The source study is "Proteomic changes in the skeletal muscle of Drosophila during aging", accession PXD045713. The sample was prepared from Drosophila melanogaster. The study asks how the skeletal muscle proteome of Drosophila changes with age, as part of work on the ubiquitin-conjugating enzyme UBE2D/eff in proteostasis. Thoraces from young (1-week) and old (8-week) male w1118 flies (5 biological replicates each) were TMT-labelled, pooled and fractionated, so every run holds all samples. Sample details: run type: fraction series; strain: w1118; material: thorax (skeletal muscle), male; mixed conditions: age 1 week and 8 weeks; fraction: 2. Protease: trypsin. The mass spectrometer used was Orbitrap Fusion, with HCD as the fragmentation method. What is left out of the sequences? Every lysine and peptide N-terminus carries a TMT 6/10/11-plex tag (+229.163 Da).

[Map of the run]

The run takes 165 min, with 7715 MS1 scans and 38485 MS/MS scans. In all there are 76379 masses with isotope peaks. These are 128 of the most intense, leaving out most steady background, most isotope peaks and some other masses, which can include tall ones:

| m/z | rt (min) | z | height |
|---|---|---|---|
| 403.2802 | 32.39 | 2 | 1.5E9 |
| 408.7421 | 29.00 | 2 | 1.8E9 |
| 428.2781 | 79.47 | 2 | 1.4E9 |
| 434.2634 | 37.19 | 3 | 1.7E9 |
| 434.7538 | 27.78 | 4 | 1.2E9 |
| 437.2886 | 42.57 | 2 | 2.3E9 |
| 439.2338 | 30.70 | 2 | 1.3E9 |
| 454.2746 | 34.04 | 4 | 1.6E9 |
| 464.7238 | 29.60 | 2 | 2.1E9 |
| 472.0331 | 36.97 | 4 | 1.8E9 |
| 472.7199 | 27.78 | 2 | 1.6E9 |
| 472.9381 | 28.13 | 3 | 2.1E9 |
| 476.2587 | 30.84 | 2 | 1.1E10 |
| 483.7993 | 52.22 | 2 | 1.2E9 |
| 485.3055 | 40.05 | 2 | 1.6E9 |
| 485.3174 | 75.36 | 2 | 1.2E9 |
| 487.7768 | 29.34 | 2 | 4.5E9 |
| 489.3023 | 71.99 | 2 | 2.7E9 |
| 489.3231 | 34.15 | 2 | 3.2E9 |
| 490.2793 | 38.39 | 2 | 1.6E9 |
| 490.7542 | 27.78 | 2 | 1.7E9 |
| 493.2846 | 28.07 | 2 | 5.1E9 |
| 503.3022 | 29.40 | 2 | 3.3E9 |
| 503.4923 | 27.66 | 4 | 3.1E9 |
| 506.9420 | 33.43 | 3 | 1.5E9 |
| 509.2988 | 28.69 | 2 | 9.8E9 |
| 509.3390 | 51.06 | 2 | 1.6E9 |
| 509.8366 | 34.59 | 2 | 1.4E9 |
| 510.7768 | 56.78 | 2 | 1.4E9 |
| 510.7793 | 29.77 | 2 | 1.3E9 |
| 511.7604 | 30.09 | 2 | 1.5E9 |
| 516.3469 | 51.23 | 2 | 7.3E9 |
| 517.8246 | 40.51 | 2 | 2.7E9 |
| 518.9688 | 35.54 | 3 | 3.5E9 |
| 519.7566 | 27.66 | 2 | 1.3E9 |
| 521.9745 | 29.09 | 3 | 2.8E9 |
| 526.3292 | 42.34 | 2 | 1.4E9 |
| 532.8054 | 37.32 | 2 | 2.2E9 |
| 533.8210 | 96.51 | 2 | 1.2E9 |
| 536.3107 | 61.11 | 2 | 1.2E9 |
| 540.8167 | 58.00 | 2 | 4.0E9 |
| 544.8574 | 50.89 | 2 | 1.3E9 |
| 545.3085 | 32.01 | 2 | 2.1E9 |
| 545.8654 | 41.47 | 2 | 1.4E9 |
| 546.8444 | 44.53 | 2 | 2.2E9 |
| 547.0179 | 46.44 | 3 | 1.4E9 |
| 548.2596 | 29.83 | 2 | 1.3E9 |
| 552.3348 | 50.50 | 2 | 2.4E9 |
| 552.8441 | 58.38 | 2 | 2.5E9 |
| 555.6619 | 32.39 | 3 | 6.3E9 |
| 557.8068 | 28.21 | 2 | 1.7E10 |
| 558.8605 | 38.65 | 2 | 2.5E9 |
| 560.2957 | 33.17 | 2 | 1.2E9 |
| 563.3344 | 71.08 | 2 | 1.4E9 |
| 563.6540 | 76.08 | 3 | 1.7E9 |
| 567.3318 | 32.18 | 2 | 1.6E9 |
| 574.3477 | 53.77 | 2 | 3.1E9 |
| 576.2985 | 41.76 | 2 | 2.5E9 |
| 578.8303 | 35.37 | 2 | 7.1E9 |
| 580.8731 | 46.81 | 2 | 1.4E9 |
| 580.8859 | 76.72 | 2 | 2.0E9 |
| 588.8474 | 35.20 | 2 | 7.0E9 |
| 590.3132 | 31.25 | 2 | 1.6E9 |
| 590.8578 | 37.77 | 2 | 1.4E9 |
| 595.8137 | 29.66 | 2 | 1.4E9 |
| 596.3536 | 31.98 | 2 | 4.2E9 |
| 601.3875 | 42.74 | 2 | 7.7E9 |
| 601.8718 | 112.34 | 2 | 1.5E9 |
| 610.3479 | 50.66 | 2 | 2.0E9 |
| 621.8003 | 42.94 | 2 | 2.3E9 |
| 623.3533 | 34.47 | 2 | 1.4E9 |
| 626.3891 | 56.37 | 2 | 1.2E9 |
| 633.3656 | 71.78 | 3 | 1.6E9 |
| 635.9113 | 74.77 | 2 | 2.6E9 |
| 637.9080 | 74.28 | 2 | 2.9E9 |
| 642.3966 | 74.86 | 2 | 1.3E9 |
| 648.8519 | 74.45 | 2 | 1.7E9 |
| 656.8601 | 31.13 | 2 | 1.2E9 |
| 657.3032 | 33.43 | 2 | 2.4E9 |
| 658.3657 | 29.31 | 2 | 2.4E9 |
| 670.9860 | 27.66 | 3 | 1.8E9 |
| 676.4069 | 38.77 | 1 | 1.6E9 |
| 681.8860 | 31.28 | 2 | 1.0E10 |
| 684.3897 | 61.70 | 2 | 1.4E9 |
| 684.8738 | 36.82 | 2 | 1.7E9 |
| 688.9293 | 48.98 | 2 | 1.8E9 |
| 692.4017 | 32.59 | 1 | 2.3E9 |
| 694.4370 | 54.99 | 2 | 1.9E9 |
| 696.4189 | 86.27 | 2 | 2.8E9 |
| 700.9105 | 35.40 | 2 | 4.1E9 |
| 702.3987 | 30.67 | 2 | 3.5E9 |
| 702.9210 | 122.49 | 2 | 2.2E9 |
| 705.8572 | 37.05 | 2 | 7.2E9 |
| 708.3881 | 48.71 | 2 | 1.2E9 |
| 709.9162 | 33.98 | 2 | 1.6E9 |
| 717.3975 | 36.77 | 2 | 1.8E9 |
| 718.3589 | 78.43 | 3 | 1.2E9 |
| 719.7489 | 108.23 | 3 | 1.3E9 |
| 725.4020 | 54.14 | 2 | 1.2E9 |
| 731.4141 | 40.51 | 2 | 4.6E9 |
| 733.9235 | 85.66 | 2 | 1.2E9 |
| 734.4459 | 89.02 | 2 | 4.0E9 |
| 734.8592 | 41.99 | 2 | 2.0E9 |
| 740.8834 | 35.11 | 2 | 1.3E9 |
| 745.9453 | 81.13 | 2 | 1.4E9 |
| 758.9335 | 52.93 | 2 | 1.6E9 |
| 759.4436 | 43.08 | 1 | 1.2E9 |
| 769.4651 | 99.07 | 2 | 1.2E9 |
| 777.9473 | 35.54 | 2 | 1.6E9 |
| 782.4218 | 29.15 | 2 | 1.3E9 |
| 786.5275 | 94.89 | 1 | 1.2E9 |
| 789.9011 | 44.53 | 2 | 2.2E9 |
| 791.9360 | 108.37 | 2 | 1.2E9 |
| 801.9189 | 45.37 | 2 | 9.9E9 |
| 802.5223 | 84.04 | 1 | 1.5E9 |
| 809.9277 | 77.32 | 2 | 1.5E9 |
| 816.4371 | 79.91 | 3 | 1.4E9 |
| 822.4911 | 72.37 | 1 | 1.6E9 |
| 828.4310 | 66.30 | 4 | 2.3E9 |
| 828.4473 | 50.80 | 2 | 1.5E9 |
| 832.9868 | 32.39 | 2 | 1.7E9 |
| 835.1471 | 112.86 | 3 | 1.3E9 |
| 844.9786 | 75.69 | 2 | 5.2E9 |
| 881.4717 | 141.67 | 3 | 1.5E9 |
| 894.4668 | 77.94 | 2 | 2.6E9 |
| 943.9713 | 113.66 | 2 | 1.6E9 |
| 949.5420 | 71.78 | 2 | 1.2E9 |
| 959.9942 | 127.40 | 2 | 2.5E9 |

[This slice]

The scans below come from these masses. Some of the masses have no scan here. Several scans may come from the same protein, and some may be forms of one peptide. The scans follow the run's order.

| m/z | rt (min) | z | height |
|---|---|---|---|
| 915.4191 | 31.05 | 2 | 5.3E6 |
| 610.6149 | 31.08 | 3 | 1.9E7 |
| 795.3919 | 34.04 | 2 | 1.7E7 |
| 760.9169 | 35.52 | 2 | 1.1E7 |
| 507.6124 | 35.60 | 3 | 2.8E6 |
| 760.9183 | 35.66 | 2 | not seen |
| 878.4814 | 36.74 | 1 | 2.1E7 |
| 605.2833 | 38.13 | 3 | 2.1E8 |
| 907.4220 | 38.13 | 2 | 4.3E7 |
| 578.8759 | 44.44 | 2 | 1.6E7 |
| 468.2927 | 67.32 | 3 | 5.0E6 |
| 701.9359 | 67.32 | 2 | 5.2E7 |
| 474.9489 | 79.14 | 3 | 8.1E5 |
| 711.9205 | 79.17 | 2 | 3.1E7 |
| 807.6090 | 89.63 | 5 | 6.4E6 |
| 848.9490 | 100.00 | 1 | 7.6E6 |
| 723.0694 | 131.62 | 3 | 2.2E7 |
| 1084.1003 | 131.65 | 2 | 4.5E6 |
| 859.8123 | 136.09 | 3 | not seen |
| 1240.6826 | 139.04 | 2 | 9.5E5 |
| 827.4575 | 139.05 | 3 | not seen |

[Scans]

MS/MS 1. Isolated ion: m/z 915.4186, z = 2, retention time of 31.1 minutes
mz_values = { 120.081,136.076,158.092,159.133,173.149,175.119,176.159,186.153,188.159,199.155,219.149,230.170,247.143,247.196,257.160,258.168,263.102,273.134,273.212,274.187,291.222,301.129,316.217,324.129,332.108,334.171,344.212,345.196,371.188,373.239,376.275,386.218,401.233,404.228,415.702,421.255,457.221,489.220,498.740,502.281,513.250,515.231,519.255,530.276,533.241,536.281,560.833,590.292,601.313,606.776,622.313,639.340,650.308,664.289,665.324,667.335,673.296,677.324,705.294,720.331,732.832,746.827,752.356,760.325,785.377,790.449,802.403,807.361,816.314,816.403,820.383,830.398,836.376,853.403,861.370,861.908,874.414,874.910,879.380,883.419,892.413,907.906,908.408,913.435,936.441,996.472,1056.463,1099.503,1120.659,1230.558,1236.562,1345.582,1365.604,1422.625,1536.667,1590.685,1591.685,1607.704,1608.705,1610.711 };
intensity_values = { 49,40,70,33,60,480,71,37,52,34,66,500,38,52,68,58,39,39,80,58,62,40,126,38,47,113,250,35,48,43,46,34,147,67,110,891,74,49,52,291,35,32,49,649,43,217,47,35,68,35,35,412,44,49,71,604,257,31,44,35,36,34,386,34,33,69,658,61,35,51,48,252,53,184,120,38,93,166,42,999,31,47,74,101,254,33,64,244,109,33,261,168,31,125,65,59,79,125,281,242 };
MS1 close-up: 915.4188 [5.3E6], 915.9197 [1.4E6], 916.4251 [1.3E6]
Putative IDs:
1. NGEHYM(ox)TSEDFVR [0.99]
From: Electrogenic aspartate/glutamate antiporter Aralar, mitochondrial (Aralar, Q9VA73)
Fragment matches: 120.08: imm F, 136.08: imm Y, 158.09: y1-NH3, 175.12: y1, 230.17: intact tag, 257.16: y2-NH3, 274.19: y2, 316.22: a1, 324.13: internal GEH, 332.11: internal SED, 344.21: b1, 373.24: a2, 401.23: b2, 404.23: y3-NH3, 421.26: y3, 489.22: b6++, 502.28: a3, 513.25: b3-NH3, 519.26: y4-NH3, 530.28: b3, 536.28: y4, 639.34: a4, 650.31: b4-NH3, 665.32: y5, 667.34: b4, 705.29: b10++, 752.36: y6, 802.40: a5, 830.40: b5, 836.38: y7-NH3, 853.40: y7, 883.42: prec-CH4SO++, 913.44: b6-CH4SO, 936.44: y8-CH4SO, 1099.50: y9-CH4SO, 1230.56: b9-CH4SO, 1236.56: y10-CH4SO, 1345.58: b10-CH4SO, 1365.60: y11-CH4SO, 1422.63: y12-CH4SO

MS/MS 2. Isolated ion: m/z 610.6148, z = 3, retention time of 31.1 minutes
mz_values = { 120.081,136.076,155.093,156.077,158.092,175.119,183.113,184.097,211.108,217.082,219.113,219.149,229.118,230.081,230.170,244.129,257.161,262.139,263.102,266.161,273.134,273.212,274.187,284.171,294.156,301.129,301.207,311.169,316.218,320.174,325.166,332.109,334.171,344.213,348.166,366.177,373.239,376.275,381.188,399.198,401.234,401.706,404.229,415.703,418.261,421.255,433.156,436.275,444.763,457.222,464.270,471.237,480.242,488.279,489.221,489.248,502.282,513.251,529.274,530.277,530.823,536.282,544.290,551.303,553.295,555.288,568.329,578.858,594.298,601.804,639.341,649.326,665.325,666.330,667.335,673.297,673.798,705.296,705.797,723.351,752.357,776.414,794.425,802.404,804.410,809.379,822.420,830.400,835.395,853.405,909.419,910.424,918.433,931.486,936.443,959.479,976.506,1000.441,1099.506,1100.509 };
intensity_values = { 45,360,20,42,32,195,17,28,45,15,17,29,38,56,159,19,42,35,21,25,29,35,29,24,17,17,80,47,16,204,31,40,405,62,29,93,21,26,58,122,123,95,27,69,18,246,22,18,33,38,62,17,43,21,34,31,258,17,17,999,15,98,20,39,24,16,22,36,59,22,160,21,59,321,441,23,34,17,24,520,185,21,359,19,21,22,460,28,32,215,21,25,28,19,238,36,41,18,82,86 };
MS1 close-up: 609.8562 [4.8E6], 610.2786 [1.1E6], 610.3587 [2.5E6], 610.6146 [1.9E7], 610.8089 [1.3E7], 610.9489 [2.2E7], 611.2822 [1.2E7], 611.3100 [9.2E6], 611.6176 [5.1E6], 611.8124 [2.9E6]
Same neutral mass as scan 1, in a different charge state and at about the same time. Recurring here: scan 1's b10++, y1, y2, y3, y4, y5, y6 and y7.
Putative IDs:
1. NGEHYM(ox)TSEDFVR [0.99]
From: Electrogenic aspartate/glutamate antiporter Aralar, mitochondrial (Aralar, Q9VA73)
Fragment matches: 120.08: imm F, 136.08: imm Y, 158.09: y1-NH3, 175.12: y1, 217.08: internal SE, 230.17: intact tag, 257.16: y2-NH3, 263.10: internal DF, 273.13: internal HY-CO, 274.19: y2, 301.13: internal HY, 316.22: a1, 325.17: b4-H2O++, 332.11: internal SED, 334.17: b4++, 344.21: b1, 373.24: a2, 401.23: b2, 404.23: y3-NH3, 415.70: b5++, 421.26: y3, 433.16: internal TSED, 489.22: b6++, 502.28: a3, 513.25: b3-NH3, 530.28: b3, 536.28: y4, 639.34: a4, 649.33: b4-H2O, 665.33: y5, 667.34: b4, 705.30: b10++, 705.80: b10++ 13C, 752.36: y6, 802.40: a5, 830.40: b5, 835.40: y7-H2O, 853.41: y7, 936.44: y8-CH4SO, 1000.44: y8, 1099.51: y9-CH4SO, 1100.51: y9-CH4SO 13C

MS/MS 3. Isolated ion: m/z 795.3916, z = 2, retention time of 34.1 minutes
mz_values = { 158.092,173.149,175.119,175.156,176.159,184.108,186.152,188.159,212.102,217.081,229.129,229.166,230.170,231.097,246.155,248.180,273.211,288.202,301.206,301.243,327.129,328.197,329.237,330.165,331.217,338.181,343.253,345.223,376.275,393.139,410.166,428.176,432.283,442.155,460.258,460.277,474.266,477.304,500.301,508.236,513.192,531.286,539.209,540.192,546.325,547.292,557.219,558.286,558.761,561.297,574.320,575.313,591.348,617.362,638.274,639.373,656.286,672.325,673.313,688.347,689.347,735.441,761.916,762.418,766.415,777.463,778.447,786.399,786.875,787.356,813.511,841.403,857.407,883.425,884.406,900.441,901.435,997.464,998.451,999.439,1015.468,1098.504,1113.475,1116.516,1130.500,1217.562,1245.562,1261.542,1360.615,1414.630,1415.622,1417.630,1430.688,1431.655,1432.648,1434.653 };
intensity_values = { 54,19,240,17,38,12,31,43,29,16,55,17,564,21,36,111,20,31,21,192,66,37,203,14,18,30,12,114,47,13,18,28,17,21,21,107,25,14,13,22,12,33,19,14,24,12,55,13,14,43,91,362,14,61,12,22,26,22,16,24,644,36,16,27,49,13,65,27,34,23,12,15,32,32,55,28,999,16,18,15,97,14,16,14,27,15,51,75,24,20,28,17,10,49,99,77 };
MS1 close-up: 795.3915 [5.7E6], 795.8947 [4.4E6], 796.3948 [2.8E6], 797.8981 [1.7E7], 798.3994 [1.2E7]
Putative IDs:
1. VMNDPNDTEVAR [0.99]
From: Vacuolar protein sorting-associated protein 16 homolog (Vps16A, Q9VHG1)
Fragment matches: 158.09: y1-NH3, 175.12: y1, 184.11: internal PN-CO, 212.10: internal PN, 217.08: internal DT, 229.13: y2-NH3, 230.17: intact tag, 231.10: internal TE, 246.16: y2, 301.24: a1, 327.13: internal NDP, 328.20: y3-NH3, 329.24: b1, 330.17: internal TEV, 345.22: y3, 428.18: internal PNDT, 432.28: a2, 442.16: internal DPND, 460.28: b2, 474.27: y4, 546.33: a3, 557.22: internal PNDTE, 558.29: y5-NH3, 574.32: b3, 575.31: y5, 656.29: internal PNDTEV, 672.33: b4-NH3, 673.31: y6-NH3, 689.35: b4, 786.40: b5, 786.88: prec-NH3++, 787.36: y7-NH3, 884.41: y8-NH3, 900.44: b6, 901.44: y8, 997.46: b7-H2O, 998.45: b7-NH3, 999.44: y9-NH3, 1015.47: b7, 1098.50: b8-H2O, 1113.48: y10-NH3, 1116.52: b8, 1130.50: y10, 1217.56: a9, 1245.56: b9, 1261.54: y11

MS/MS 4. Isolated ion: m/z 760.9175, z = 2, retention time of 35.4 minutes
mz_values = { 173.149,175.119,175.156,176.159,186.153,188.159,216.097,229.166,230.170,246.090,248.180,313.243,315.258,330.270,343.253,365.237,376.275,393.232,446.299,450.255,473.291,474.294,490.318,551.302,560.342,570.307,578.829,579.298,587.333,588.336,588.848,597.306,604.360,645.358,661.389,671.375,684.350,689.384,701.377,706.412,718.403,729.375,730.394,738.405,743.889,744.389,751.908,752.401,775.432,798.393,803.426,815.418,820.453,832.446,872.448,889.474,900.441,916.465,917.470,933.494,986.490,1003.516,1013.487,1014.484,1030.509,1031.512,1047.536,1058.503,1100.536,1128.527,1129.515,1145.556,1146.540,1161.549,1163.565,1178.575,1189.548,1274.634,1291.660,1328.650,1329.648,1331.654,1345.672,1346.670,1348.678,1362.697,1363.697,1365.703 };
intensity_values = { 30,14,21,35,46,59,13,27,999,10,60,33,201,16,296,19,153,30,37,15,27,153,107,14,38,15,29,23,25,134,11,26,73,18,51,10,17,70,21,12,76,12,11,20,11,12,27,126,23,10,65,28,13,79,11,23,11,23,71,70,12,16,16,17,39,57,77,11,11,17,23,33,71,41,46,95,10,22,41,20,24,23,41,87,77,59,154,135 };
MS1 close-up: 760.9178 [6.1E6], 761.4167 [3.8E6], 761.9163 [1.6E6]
Putative IDs:
1. LMNTNNNNK [0.99]
From: RH17958p (p8, Q9VKC5)
Fragment matches: 216.10: internal NT, 230.17: intact tag, 246.09: internal MN, 315.26: a1, 343.25: b1, 376.28: y1, 446.30: a2, 473.29: y2-NH3, 474.29: b2, 490.32: y2, 560.34: a3, 587.33: y3-NH3, 588.34: b3, 604.36: y3, 661.39: a4, 671.38: b4-H2O, 689.38: b4, 701.38: y4-NH3, 718.40: y4, 751.91: prec-H2O++, 752.40: prec-NH3++, 775.43: a5, 803.43: b5, 815.42: y5-NH3, 832.45: y5, 889.47: a6, 900.44: b6-NH3, 916.47: y6-NH3, 917.47: b6, 933.49: y6, 1003.52: a7, 1014.48: b7-NH3, 1030.51: y7-NH3, 1031.51: b7, 1047.54: y7, 1128.53: b8-NH3, 1145.56: b8, 1161.55: y8-NH3, 1178.58: y8

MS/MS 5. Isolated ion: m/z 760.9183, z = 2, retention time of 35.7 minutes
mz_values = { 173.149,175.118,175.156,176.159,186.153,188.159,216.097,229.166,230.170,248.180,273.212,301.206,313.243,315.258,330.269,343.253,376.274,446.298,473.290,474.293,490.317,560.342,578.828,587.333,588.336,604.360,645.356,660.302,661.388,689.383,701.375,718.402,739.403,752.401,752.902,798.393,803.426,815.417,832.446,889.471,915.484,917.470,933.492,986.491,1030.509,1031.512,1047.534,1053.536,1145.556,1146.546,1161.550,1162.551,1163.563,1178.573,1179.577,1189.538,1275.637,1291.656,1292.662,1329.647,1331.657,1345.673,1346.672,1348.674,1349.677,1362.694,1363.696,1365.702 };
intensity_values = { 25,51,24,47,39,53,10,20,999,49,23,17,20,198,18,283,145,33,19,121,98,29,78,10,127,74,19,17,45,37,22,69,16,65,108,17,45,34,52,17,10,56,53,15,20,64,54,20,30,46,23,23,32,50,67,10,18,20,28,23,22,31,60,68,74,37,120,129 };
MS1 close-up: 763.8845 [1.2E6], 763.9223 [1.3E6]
Same precursor as scan 4 and at about the same time. Shared peaks include scan 4's y1, y2, y3, y4, y5, y6, y7 and y8.
Putative IDs:
1. LMNTNNNNK [0.99]
From: RH17958p (p8, Q9VKC5)
Fragment matches: 216.10: internal NT, 230.17: intact tag, 315.26: a1, 343.25: b1, 376.27: y1, 446.30: a2, 473.29: y2-NH3, 474.29: b2, 490.32: y2, 560.34: a3, 587.33: y3-NH3, 588.34: b3, 604.36: y3, 661.39: a4, 689.38: b4, 701.38: y4-NH3, 718.40: y4, 752.40: prec-NH3++, 752.90: prec-NH3++ 13C, 803.43: b5, 815.42: y5-NH3, 832.45: y5, 889.47: a6, 915.48: y6-H2O, 917.47: b6, 933.49: y6, 1030.51: y7-NH3, 1031.51: b7, 1047.53: y7, 1145.56: b8, 1161.55: y8-NH3, 1162.55: y8-NH3 13C, 1163.56: y8-NH3 13C2, 1178.57: y8, 1179.58: y8 13C

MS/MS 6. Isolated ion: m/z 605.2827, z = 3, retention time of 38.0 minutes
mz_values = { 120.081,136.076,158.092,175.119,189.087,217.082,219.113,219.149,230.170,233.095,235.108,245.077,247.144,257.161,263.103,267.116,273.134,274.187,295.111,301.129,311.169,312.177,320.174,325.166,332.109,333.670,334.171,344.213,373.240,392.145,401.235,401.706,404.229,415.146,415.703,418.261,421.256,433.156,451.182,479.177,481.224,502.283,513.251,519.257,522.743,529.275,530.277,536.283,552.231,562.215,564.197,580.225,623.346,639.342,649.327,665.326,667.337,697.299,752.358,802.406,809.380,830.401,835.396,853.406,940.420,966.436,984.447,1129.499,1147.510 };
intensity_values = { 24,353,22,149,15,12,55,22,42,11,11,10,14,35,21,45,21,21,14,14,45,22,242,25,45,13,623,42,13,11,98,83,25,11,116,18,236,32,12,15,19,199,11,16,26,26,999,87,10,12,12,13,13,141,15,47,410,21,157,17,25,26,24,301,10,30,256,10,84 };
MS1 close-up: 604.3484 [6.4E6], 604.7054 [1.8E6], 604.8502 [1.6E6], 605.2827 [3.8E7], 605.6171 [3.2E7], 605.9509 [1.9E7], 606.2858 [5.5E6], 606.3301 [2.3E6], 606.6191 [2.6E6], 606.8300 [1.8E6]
Compared with scan 2, the neutral mass is about 16.00 Da lighter. Recurring here: that scan's b5++, y1, y2, y3, y4, y5, y6 and y7. Moved by the same mass, divided by the ion's charge: scan 2's b6++ to 481.22, b10++ to 697.30, y8 to 984.45.
Putative IDs:
1. NGEHYMTSEDFVR [0.99]
From: Electrogenic aspartate/glutamate antiporter Aralar, mitochondrial (Aralar, Q9VA73)
Fragment matches: 120.08: imm F, 136.08: imm Y, 158.09: y1-NH3, 175.12: y1, 189.09: internal TS, 217.08: internal SE, 219.15: internal FV-CO, 230.17: intact tag, 233.10: internal MT, 235.11: internal DF-CO, 245.08: internal ED, 247.14: internal FV, 257.16: y2-NH3, 263.10: internal DF, 267.12: internal YM-CO, 273.13: internal HY-CO, 274.19: y2, 295.11: internal YM, 301.13: internal HY, 325.17: b4-H2O++, 332.11: internal SED, 334.17: b4++, 344.21: b1, 373.24: a2, 392.15: internal EDF, 401.24: b2, 404.23: y3-NH3, 415.70: b5++, 421.26: y3, 433.16: internal TSED, 479.18: internal SEDF, 481.22: b6++, 502.28: a3, 513.25: b3-NH3, 519.26: y4-NH3, 522.74: b7-H2O++, 530.28: b3, 536.28: y4, 639.34: a4, 649.33: b4-H2O, 665.33: y5, 667.34: b4, 697.30: b10++, 752.36: y6, 802.41: a5, 830.40: b5, 835.40: y7-H2O, 853.41: y7, 966.44: y8-H2O, 984.45: y8, 1129.50: y9-H2O, 1147.51: y9

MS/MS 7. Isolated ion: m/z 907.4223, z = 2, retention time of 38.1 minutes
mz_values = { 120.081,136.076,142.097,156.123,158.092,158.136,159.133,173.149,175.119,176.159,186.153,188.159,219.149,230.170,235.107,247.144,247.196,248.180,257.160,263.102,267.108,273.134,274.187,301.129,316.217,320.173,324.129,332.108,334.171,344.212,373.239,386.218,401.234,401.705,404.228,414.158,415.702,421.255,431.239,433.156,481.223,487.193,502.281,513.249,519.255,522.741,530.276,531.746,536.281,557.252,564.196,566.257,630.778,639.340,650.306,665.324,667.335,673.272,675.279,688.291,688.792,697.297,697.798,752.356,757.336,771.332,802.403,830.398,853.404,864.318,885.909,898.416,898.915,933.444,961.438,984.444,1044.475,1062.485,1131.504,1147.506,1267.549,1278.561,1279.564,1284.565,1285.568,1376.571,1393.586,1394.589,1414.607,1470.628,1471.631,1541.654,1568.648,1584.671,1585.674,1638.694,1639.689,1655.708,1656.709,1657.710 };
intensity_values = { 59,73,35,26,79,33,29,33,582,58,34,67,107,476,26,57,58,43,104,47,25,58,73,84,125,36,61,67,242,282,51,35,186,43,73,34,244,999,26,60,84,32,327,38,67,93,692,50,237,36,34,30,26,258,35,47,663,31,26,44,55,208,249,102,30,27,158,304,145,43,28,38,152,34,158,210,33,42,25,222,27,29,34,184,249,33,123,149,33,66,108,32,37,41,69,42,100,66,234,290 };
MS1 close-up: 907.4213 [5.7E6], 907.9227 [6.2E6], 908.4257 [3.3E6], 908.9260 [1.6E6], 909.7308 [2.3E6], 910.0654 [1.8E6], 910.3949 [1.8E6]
The same neutral mass as scan 6, in a different charge state and at about the same time. The peaks in common include that scan's y2, y3, y4, y5, y6, y7, y8 and y9.
Putative IDs:
1. NGEHYMTSEDFVR [0.99]
From: Electrogenic aspartate/glutamate antiporter Aralar, mitochondrial (Aralar, Q9VA73)
Fragment matches: 120.08: imm F, 136.08: imm Y, 158.09: y1-NH3, 175.12: y1, 219.15: internal FV-CO, 230.17: intact tag, 235.11: internal DF-CO, 247.14: internal FV, 257.16: y2-NH3, 263.10: internal DF, 267.11: internal EH, 273.13: internal HY-CO, 274.19: y2, 301.13: internal HY, 316.22: a1, 324.13: internal GEH, 332.11: internal SED, 344.21: b1, 373.24: a2, 401.23: b2, 404.23: y3-NH3, 421.26: y3, 433.16: internal TSED, 481.22: b6++, 487.19: internal GEHY, 502.28: a3, 513.25: b3-NH3, 519.26: y4-NH3, 522.74: b7-H2O++, 530.28: b3, 531.75: b7++, 536.28: y4, 566.26: b8-H2O++, 630.78: b9-H2O++, 639.34: a4, 650.31: b4-NH3, 665.32: y5, 667.34: b4, 688.29: b10-H2O++, 688.79: b10-H2O++ 13C, 697.30: b10++, 697.80: b10++ 13C, 752.36: y6, 802.40: a5, 830.40: b5, 853.40: y7, 898.42: prec-H2O++, 898.92: prec-NH3++, 933.44: a6, 961.44: b6, 984.44: y8, 1044.48: b7-H2O, 1062.49: b7, 1131.50: b8-H2O, 1147.51: y9, 1267.55: y10-NH3, 1278.56: b9, 1279.56: b9 13C, 1284.57: y10, 1285.57: y10 13C, 1376.57: b10-NH3, 1393.59: b10, 1394.59: b10 13C, 1470.63: y12, 1471.63: y12 13C

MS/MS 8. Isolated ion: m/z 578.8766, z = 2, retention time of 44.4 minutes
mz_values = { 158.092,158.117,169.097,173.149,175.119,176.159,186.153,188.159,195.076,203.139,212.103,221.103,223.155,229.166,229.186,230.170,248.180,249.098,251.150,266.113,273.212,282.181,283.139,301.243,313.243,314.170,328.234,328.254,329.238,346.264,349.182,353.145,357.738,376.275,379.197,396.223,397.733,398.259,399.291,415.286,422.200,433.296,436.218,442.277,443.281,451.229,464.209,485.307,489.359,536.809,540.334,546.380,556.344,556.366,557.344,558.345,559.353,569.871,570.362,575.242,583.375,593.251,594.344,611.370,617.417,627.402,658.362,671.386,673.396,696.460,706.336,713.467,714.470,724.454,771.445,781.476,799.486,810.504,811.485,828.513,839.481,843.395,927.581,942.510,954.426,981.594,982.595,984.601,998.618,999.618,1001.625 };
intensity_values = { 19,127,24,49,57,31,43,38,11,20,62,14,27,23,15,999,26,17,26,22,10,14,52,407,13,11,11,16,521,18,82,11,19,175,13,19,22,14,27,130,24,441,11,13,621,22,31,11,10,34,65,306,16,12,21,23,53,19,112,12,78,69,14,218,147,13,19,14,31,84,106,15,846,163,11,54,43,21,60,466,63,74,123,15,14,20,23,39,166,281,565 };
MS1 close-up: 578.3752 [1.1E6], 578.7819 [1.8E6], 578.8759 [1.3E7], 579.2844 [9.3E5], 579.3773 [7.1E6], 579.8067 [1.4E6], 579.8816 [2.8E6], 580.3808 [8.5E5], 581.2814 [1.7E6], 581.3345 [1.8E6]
Putative IDs:
1. VNPALGK [0.99]
From: GH09761p (Dmel\CG11892, Q7K025)
Fragment matches: 169.10: internal PA, 212.10: internal NP, 230.17: intact tag, 282.18: internal PAL, 283.14: internal NPA, 301.24: a1, 329.24: b1, 357.74: y5++, 376.28: y1, 396.22: internal NPAL, 415.29: a2, 433.30: y2, 443.28: b2, 540.33: b3, 546.38: y3, 569.87: prec-H2O++, 570.36: prec-NH3++, 583.38: a4, 594.34: b4-NH3, 611.37: b4, 617.42: y4, 696.46: a5, 714.47: y5, 724.45: b5, 781.48: b6, 811.49: y6-NH3, 828.51: y6

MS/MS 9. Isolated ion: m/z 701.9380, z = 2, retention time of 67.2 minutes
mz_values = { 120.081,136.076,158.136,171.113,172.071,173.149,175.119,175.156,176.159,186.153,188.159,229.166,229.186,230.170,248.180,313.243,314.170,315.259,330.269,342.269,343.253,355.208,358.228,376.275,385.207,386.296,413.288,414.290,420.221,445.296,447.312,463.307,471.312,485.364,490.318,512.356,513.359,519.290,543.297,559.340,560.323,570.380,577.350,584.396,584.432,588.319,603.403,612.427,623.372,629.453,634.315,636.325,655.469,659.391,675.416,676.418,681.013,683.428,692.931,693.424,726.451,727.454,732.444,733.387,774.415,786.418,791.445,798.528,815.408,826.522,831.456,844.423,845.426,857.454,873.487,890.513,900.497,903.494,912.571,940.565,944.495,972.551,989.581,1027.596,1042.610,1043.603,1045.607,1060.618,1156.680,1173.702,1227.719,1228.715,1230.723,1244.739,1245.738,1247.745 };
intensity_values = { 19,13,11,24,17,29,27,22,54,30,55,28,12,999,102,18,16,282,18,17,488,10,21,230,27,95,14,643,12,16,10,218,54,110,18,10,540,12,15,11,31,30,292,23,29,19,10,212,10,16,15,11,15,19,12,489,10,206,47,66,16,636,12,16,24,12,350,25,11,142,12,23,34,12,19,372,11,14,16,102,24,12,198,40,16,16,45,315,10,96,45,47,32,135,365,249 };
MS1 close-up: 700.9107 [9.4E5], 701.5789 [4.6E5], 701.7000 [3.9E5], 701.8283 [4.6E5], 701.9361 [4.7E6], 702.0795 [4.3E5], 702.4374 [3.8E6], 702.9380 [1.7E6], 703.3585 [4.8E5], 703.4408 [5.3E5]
Putative IDs:
1. LAVVDVNSK [0.99]
From: RH48101p (Dmel\CG17121, Q9VCR9)
Fragment matches: 171.11: internal AV, 230.17: intact tag, 314.17: internal VVD, 315.26: a1, 343.25: b1, 376.28: y1, 385.21: internal AVVD, 386.30: a2, 414.29: b2, 445.30: y2-H2O, 463.31: y2, 485.36: a3, 513.36: b3, 559.34: y3-H2O, 560.32: y3-NH3, 577.35: y3, 584.43: a4, 612.43: b4, 659.39: y4-NH3, 676.42: y4, 692.93: prec-H2O++, 693.42: prec-NH3++, 727.45: b5, 774.42: y5-NH3, 791.45: y5, 798.53: a6, 826.52: b6, 873.49: y6-NH3, 890.51: y6, 912.57: a7, 940.57: b7, 972.55: y7-NH3, 989.58: y7, 1027.60: b8, 1042.61: y8-H2O, 1060.62: y8

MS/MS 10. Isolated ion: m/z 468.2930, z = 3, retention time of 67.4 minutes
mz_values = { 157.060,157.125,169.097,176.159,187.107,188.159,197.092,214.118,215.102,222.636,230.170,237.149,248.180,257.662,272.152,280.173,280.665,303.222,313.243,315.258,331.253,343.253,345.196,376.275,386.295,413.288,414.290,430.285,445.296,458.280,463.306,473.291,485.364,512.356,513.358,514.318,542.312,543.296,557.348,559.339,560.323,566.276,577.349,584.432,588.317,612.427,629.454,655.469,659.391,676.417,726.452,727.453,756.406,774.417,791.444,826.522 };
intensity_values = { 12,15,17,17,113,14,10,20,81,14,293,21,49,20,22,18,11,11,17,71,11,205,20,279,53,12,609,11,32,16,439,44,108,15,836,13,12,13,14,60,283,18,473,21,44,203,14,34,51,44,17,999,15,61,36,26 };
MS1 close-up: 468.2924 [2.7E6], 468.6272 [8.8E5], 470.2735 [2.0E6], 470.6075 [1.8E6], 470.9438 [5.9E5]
Same neutral mass as scan 9, at another charge and at about the same time. Shared peaks include that scan's b4, b5, b6, y1, y2, y3, y4 and y5.
Putative IDs:
1. LAVVDVNSK [0.99]
From: RH48101p (Dmel\CG17121, Q9VCR9)
Fragment matches: 187.11: internal VD-CO, 214.12: internal VN, 215.10: internal VD, 230.17: intact tag, 280.17: y3-H2O++, 280.67: y3-NH3++, 315.26: a1, 343.25: b1, 376.28: y1, 386.30: a2, 414.29: b2, 445.30: y2-H2O, 463.31: y2, 485.36: a3, 513.36: b3, 559.34: y3-H2O, 560.32: y3-NH3, 577.35: y3, 584.43: a4, 612.43: b4, 659.39: y4-NH3, 676.42: y4, 727.45: b5, 774.42: y5-NH3, 791.44: y5, 826.52: b6

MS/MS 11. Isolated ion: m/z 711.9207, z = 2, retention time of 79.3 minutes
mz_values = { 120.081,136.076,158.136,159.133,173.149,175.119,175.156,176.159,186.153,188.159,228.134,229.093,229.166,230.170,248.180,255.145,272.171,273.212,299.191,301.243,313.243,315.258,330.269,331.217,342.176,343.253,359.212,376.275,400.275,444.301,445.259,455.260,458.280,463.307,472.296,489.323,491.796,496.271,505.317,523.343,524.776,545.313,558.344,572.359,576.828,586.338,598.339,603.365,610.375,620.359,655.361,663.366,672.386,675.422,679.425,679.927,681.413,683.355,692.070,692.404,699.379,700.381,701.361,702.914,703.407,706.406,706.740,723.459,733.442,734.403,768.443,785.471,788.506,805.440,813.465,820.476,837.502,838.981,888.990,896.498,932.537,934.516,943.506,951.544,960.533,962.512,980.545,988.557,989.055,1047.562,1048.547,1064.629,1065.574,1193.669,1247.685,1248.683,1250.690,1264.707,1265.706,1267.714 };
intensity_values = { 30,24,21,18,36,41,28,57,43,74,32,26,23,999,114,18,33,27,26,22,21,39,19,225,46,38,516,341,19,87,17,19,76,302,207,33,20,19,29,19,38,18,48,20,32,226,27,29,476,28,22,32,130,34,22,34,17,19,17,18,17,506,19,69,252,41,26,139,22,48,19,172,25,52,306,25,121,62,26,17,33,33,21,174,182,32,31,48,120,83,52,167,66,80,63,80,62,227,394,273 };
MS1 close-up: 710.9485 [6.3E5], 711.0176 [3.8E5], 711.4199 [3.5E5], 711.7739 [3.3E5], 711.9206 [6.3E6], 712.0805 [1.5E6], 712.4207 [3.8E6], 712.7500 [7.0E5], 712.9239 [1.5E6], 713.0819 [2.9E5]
Putative IDs:
1. ELNNIFSK [0.99]
From: E3 ubiquitin-protein ligase CHIP (STUB1, Q9XYW6)
Fragment matches: 120.08: imm F, 228.13: internal LN, 229.09: internal NN, 230.17: intact tag, 331.22: a1, 342.18: internal LNN, 359.21: b1, 376.28: y1, 444.30: a2, 455.26: internal LNNI, 463.31: y2, 472.30: b2, 558.34: a3, 586.34: b3, 610.38: y3, 672.39: a4, 683.36: b4-NH3, 700.38: b4, 702.91: prec-H2O++, 703.41: prec-NH3++, 723.46: y4, 785.47: a5, 813.47: b5, 820.48: y5-NH3, 837.50: y5, 932.54: a6, 934.52: y6-NH3, 943.51: b6-NH3, 951.54: y6, 960.53: b6, 1047.56: b7, 1064.63: y7

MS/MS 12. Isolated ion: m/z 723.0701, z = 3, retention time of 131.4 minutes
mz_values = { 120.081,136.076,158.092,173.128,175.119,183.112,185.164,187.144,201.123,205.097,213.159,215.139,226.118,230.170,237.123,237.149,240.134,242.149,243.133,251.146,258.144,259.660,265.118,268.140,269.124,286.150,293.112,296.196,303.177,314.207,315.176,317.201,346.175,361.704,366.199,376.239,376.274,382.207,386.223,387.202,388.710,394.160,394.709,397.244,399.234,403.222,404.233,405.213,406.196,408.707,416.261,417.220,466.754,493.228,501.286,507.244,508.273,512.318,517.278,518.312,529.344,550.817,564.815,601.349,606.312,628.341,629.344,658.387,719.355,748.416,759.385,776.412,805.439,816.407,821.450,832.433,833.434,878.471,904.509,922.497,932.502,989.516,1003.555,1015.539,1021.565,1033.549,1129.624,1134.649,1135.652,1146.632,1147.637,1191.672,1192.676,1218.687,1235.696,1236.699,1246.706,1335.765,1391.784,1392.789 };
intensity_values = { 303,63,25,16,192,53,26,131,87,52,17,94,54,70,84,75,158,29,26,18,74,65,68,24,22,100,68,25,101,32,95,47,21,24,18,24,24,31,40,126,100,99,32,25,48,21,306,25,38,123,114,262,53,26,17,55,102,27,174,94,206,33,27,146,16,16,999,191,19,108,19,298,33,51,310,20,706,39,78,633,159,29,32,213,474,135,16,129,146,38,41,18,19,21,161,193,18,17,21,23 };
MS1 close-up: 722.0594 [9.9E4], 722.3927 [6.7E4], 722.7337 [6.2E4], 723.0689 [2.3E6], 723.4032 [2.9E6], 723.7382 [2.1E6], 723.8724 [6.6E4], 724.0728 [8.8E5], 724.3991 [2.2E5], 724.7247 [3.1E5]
Putative IDs:
1. SSPQFGVTLVTYELLQR [0.99]
From: Electrogenic aspartate/glutamate antiporter Aralar, mitochondrial (Aralar, Q9VA73)
Fragment matches: 120.08: imm F, 136.08: imm Y, 158.09: y1-NH3, 173.13: internal VT-CO, 175.12: y1, 183.11: internal VT-H2O, 185.16: internal LV-CO, 187.14: internal TL-CO, 201.12: internal VT, 205.10: internal FG, 213.16: internal LV, 215.14: internal TL, 226.12: internal PQ, 230.17: intact tag, 237.12: internal TY-CO, 240.13: internal GVT-H2O, 242.15: internal LQ, 243.13: internal EL, 258.14: internal GVT, 265.12: internal TY, 286.15: y2-NH3, 293.11: internal YE, 296.20: internal VTL-H2O, 303.18: y2, 314.21: internal VTL, 317.20: b1, 376.24: a2, 386.22: b2-H2O, 394.16: internal TYE, 399.23: y3-NH3, 404.23: b2, 405.21: internal FGVT, 406.20: internal YEL, 416.26: y3, 493.23: internal VTYE, 501.29: b3, 507.24: internal TYEL, 512.32: y4-NH3, 529.34: y4, 601.35: a4, 629.34: b4, 658.39: y5, 748.42: a5, 759.39: b5-NH3, 776.41: b5, 805.44: a6, 816.41: b6-NH3, 821.45: y6, 833.43: b6, 904.51: a7, 922.50: y7, 932.50: b7, 1003.56: y8-H2O, 1015.54: b8-H2O, 1021.57: y8, 1033.55: b8, 1134.65: y9, 1135.65: y9 13C, 1146.63: b9, 1147.64: b9 13C, 1235.70: y10, 1236.70: y10 13C, 1391.78: y12, 1392.79: y12 13C

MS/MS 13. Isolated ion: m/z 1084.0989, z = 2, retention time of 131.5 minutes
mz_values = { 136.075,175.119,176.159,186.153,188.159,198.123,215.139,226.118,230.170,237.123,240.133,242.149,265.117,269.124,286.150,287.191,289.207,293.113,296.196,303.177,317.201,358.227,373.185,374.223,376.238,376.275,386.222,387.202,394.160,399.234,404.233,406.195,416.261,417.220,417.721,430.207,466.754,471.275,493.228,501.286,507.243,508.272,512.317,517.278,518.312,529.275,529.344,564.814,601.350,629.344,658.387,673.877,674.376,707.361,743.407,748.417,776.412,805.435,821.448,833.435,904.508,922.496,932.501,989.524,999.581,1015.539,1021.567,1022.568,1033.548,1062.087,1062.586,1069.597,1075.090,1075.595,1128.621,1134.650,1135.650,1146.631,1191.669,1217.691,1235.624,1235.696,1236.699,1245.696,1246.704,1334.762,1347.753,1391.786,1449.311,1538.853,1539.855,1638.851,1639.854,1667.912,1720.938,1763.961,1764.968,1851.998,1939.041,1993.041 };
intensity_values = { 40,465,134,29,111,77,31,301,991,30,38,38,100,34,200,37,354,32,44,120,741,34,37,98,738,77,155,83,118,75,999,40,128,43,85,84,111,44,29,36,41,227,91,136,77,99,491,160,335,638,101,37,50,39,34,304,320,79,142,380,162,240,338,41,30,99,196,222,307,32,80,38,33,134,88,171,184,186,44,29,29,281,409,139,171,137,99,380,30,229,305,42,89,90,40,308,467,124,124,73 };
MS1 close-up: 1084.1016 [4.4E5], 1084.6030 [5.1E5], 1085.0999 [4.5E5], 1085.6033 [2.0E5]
The same neutral mass as scan 12, in a different charge state and at about the same time. Shared peaks include scan 12's y4, y5, y6, y7, y8, y9, y10 and y12.
Putative IDs:
1. SSPQFGVTLVTYELLQR [0.99]
From: Electrogenic aspartate/glutamate antiporter Aralar, mitochondrial (Aralar, Q9VA73)
Fragment matches: 136.08: imm Y, 175.12: y1, 198.12: internal PQ-CO, 215.14: internal TL, 226.12: internal PQ, 230.17: intact tag, 237.12: internal TY-CO, 242.15: internal LQ, 265.12: internal TY, 286.15: y2-NH3, 289.21: a1, 293.11: internal YE, 303.18: y2, 317.20: b1, 373.19: internal PQF, 376.24: a2, 386.22: b2-H2O, 394.16: internal TYE, 399.23: y3-NH3, 404.23: b2, 406.20: internal YEL, 416.26: y3, 430.21: internal PQFG, 493.23: internal VTYE, 501.29: b3, 507.24: internal TYEL, 512.32: y4-NH3, 529.28: internal PQFGV, 529.34: y4, 601.35: a4, 629.34: b4, 658.39: y5, 748.42: a5, 776.41: b5, 805.44: a6, 821.45: y6, 833.44: b6, 904.51: a7, 922.50: y7, 932.50: b7, 1015.54: b8-H2O, 1021.57: y8, 1022.57: y8 13C, 1033.55: b8, 1075.09: prec-H2O++, 1075.60: prec-NH3++, 1128.62: b9-H2O, 1134.65: y9, 1135.65: y9 13C, 1146.63: b9, 1217.69: y10-H2O, 1235.70: y10, 1236.70: y10 13C, 1245.70: b10, 1246.70: b10 13C, 1334.76: y11, 1391.79: y12, 1538.85: y13, 1539.86: y13 13C, 1638.85: b13, 1763.96: y15, 1764.97: y15 13C

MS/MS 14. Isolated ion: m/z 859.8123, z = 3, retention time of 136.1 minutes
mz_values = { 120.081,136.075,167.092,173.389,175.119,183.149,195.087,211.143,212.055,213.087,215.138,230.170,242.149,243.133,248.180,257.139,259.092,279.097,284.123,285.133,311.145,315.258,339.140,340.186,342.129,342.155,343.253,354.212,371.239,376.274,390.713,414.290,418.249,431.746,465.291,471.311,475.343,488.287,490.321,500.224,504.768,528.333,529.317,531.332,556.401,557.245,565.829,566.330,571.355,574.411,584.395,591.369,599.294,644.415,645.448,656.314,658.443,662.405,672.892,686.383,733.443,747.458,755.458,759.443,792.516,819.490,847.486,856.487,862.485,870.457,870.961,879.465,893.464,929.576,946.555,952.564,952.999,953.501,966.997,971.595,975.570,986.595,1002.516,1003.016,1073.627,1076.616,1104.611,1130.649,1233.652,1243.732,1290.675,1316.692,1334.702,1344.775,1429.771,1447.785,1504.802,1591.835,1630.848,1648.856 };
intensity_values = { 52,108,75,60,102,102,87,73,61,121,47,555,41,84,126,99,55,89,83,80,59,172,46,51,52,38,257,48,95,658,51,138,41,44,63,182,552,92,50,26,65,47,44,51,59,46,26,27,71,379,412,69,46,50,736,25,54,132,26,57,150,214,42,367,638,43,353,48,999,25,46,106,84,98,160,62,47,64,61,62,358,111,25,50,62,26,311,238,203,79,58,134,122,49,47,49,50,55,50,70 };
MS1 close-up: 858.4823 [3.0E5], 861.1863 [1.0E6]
Putative IDs:
1. IAGLYDLEETLGSGHFAVVK [0.99]
From: SNF-related serine/threonine-protein kinase (CG8485-RC, B9EQT0)
Fragment matches: 120.08: imm F, 136.08: imm Y, 167.09: internal GH-CO, 195.09: internal GH, 215.14: internal TL, 230.17: intact tag, 242.15: internal AGL, 243.13: internal LE, 257.14: internal HF-CO, 259.09: internal EE, 279.10: internal YD, 285.13: internal HF, 315.26: a1, 339.14: internal GSGH, 342.16: internal GHF, 343.25: b1, 376.27: y1, 414.29: b2, 465.29: y6++, 471.31: b3, 475.34: y2, 556.40: y3-H2O, 565.83: y9++, 566.33: y9++ 13C, 574.41: y3, 584.40: b4, 645.45: y4, 672.89: y11++, 747.46: b5, 792.52: y5, 862.49: b6, 893.46: b15++, 929.58: y6, 967.00: b16++, 975.57: b7, 986.60: y7, 1002.52: b17++, 1003.02: b17++ 13C, 1073.63: y8, 1076.62: a8, 1104.61: b8, 1130.65: y9, 1233.65: b9, 1243.73: y10, 1316.69: b10-H2O, 1334.70: b10, 1344.78: y11, 1429.77: b11-H2O, 1447.79: b11, 1504.80: b12, 1591.84: b13, 1630.85: b14-H2O, 1648.86: b14

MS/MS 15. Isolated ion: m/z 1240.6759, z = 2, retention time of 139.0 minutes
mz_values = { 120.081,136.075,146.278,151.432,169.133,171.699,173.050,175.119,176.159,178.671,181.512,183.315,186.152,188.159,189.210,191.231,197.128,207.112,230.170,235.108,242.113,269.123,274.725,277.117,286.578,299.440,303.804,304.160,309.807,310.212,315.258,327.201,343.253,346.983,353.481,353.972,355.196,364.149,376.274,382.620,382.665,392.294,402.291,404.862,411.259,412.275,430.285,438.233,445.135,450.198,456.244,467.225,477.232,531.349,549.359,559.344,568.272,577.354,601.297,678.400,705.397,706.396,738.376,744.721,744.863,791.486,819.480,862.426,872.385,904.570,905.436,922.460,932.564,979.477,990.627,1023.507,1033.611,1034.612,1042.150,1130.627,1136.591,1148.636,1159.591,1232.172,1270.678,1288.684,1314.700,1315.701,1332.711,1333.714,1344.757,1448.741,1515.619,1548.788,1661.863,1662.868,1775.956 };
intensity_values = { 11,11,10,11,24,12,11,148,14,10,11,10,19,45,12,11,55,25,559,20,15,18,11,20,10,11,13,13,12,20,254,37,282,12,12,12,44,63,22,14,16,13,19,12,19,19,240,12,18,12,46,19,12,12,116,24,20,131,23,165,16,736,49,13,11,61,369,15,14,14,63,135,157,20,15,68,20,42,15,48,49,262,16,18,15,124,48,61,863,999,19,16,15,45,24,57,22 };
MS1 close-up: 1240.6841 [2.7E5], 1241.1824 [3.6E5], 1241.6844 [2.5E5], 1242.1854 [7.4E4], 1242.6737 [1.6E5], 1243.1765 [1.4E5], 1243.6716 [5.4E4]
Putative IDs:
1. ISFEILTDPVITPSGITYER [0.99]
From: E3 ubiquitin-protein ligase CHIP (STUB1, Q9XYW6)
Fragment matches: 120.08: imm F, 136.08: imm Y, 169.13: internal PV-CO, 175.12: y1, 197.13: internal PV, 207.11: internal SF-CO, 230.17: intact tag, 235.11: internal SF, 242.11: internal PSG, 277.12: internal FE, 304.16: y2, 310.21: internal PVI, 315.26: a1, 343.25: b1, 355.20: internal PSGI, 364.15: internal SFE, 402.29: a2, 411.26: internal PVIT, 412.28: b2-H2O, 430.29: b2, 450.20: y3-NH3, 456.24: internal PSGIT, 467.23: y3, 477.23: internal SFEI, 549.36: a3, 559.34: b3-H2O, 568.27: y4, 577.35: b3, 678.40: a4, 706.40: b4, 738.38: y6, 791.49: a5, 819.48: b5, 904.57: a6, 905.44: y8-NH3, 922.46: y8, 932.56: b6, 1023.51: y9, 1033.61: b7, 1130.63: b8-H2O, 1136.59: y10, 1148.64: b8, 1232.17: prec-NH3++, 1314.70: y12-H2O, 1315.70: y12-H2O 13C, 1332.71: y12, 1333.71: y12 13C, 1344.76: b10, 1548.79: y14, 1661.86: y15

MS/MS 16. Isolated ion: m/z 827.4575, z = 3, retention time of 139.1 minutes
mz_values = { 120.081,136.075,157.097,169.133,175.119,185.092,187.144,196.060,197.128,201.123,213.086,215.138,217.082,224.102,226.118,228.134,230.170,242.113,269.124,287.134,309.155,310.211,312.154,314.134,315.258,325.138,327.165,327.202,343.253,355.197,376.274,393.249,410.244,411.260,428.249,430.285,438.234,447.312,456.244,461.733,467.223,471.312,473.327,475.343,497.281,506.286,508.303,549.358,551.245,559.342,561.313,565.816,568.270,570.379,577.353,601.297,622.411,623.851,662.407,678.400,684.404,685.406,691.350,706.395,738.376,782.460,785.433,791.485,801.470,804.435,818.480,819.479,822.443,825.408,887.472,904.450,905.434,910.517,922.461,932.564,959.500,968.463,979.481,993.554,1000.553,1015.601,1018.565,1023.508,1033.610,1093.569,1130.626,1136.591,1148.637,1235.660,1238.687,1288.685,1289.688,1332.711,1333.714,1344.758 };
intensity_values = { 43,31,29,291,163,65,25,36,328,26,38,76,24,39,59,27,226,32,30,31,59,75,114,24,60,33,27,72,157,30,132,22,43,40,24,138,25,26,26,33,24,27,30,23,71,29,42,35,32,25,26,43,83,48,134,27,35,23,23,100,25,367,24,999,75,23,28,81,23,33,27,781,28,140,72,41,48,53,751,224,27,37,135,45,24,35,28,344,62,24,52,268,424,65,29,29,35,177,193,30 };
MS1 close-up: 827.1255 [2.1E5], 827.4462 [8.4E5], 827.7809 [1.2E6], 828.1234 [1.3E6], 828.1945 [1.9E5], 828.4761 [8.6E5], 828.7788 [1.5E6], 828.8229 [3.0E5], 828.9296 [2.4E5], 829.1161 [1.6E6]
Same neutral mass as scan 15, at another charge and at about the same time. Shared peaks include scan 15's y1, y3, y4, y6, y8, y9, y10 and y12.
Putative IDs:
1. ISFEILTDPVITPSGITYER [0.90]
From: E3 ubiquitin-protein ligase CHIP (STUB1, Q9XYW6)
Fragment matches: 120.08: imm F, 136.08: imm Y, 157.10: internal PS-CO, 169.13: internal PV-CO, 175.12: y1, 185.09: internal PS, 187.14: internal LT-CO, 197.13: internal PV, 213.09: internal DP, 215.14: internal LT, 217.08: internal TD, 224.10: internal PSG-H2O, 230.17: intact tag, 242.11: internal PSG, 287.13: y2-NH3, 310.21: internal PVI, 312.15: internal DPV, 314.13: internal TDP, 315.26: a1, 343.25: b1, 355.20: internal PSGI, 411.26: internal PVIT, 430.29: b2, 456.24: internal PSGIT, 461.73: y8++, 467.22: y3, 549.36: a3, 551.25: y4-NH3, 559.34: b3-H2O, 568.27: y4, 577.35: b3, 678.40: a4, 706.40: b4, 738.38: y6, 791.49: a5, 801.47: b5-H2O, 819.48: b5, 825.41: y7, 904.45: y8-H2O, 905.43: y8-NH3, 922.46: y8, 932.56: b6, 1015.60: b7-H2O, 1023.51: y9, 1033.61: b7, 1130.63: b8-H2O, 1136.59: y10, 1148.64: b8, 1235.66: y11, 1332.71: y12, 1333.71: y12 13C, 1344.76: b10

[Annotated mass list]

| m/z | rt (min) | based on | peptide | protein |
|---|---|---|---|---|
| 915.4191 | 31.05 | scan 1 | NGEHYM(ox)TSEDFVR | Aralar |
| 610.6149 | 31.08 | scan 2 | NGEHYM(ox)TSEDFVR | Aralar |
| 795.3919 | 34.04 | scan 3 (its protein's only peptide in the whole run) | VMNDPNDTEVAR | Vps16A (rests on one peptide) |
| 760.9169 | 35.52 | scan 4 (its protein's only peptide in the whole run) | LMNTNNNNK | RH17958p (Q9VKC5) (rests on one peptide) |
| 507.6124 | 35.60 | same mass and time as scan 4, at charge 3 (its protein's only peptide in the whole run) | LMNTNNNNK | RH17958p (Q9VKC5) (rests on one peptide) |
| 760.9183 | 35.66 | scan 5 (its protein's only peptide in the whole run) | LMNTNNNNK | RH17958p (Q9VKC5) (rests on one peptide) |
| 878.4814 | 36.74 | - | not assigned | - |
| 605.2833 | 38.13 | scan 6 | NGEHYMTSEDFVR | Aralar |
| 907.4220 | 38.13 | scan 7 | NGEHYMTSEDFVR | Aralar |
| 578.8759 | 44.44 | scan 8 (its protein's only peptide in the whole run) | VNPALGK | GH09761p (Q7K025) (rests on one peptide) |
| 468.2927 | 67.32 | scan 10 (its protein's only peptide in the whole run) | LAVVDVNSK | RH48101p (Q9VCR9) (rests on one peptide) |
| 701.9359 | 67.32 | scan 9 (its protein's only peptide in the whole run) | LAVVDVNSK | RH48101p (Q9VCR9) (rests on one peptide) |
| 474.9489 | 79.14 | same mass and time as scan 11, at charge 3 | ELNNIFSK | STUB1 |
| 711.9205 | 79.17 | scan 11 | ELNNIFSK | STUB1 |
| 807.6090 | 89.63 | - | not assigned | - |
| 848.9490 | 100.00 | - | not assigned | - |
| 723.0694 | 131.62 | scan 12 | SSPQFGVTLVTYELLQR | Aralar |
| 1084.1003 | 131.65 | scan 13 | SSPQFGVTLVTYELLQR | Aralar |
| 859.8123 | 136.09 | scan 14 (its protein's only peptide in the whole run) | IAGLYDLEETLGSGHFAVVK | SNF-related serine/threonine-protein kinase (B9EQT0) (rests on one peptide) |
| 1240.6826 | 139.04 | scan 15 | ISFEILTDPVITPSGITYER | STUB1 |
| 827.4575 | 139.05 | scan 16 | ISFEILTDPVITPSGITYER | STUB1 |

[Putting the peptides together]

- Scans 1, 2, 6, 7, 12 and 13: 2 peptides of Electrogenic aspartate/glutamate antiporter Aralar, mitochondrial (Aralar, Q9VA73). These scans cover residues 48-60 and 602-618 of its 695 residues.
- Scans 11, 15 and 16: 2 peptides of E3 ubiquitin-protein ligase CHIP (STUB1, Q9XYW6). These scans cover residues 196-203 and 221-240 of its 289 residues.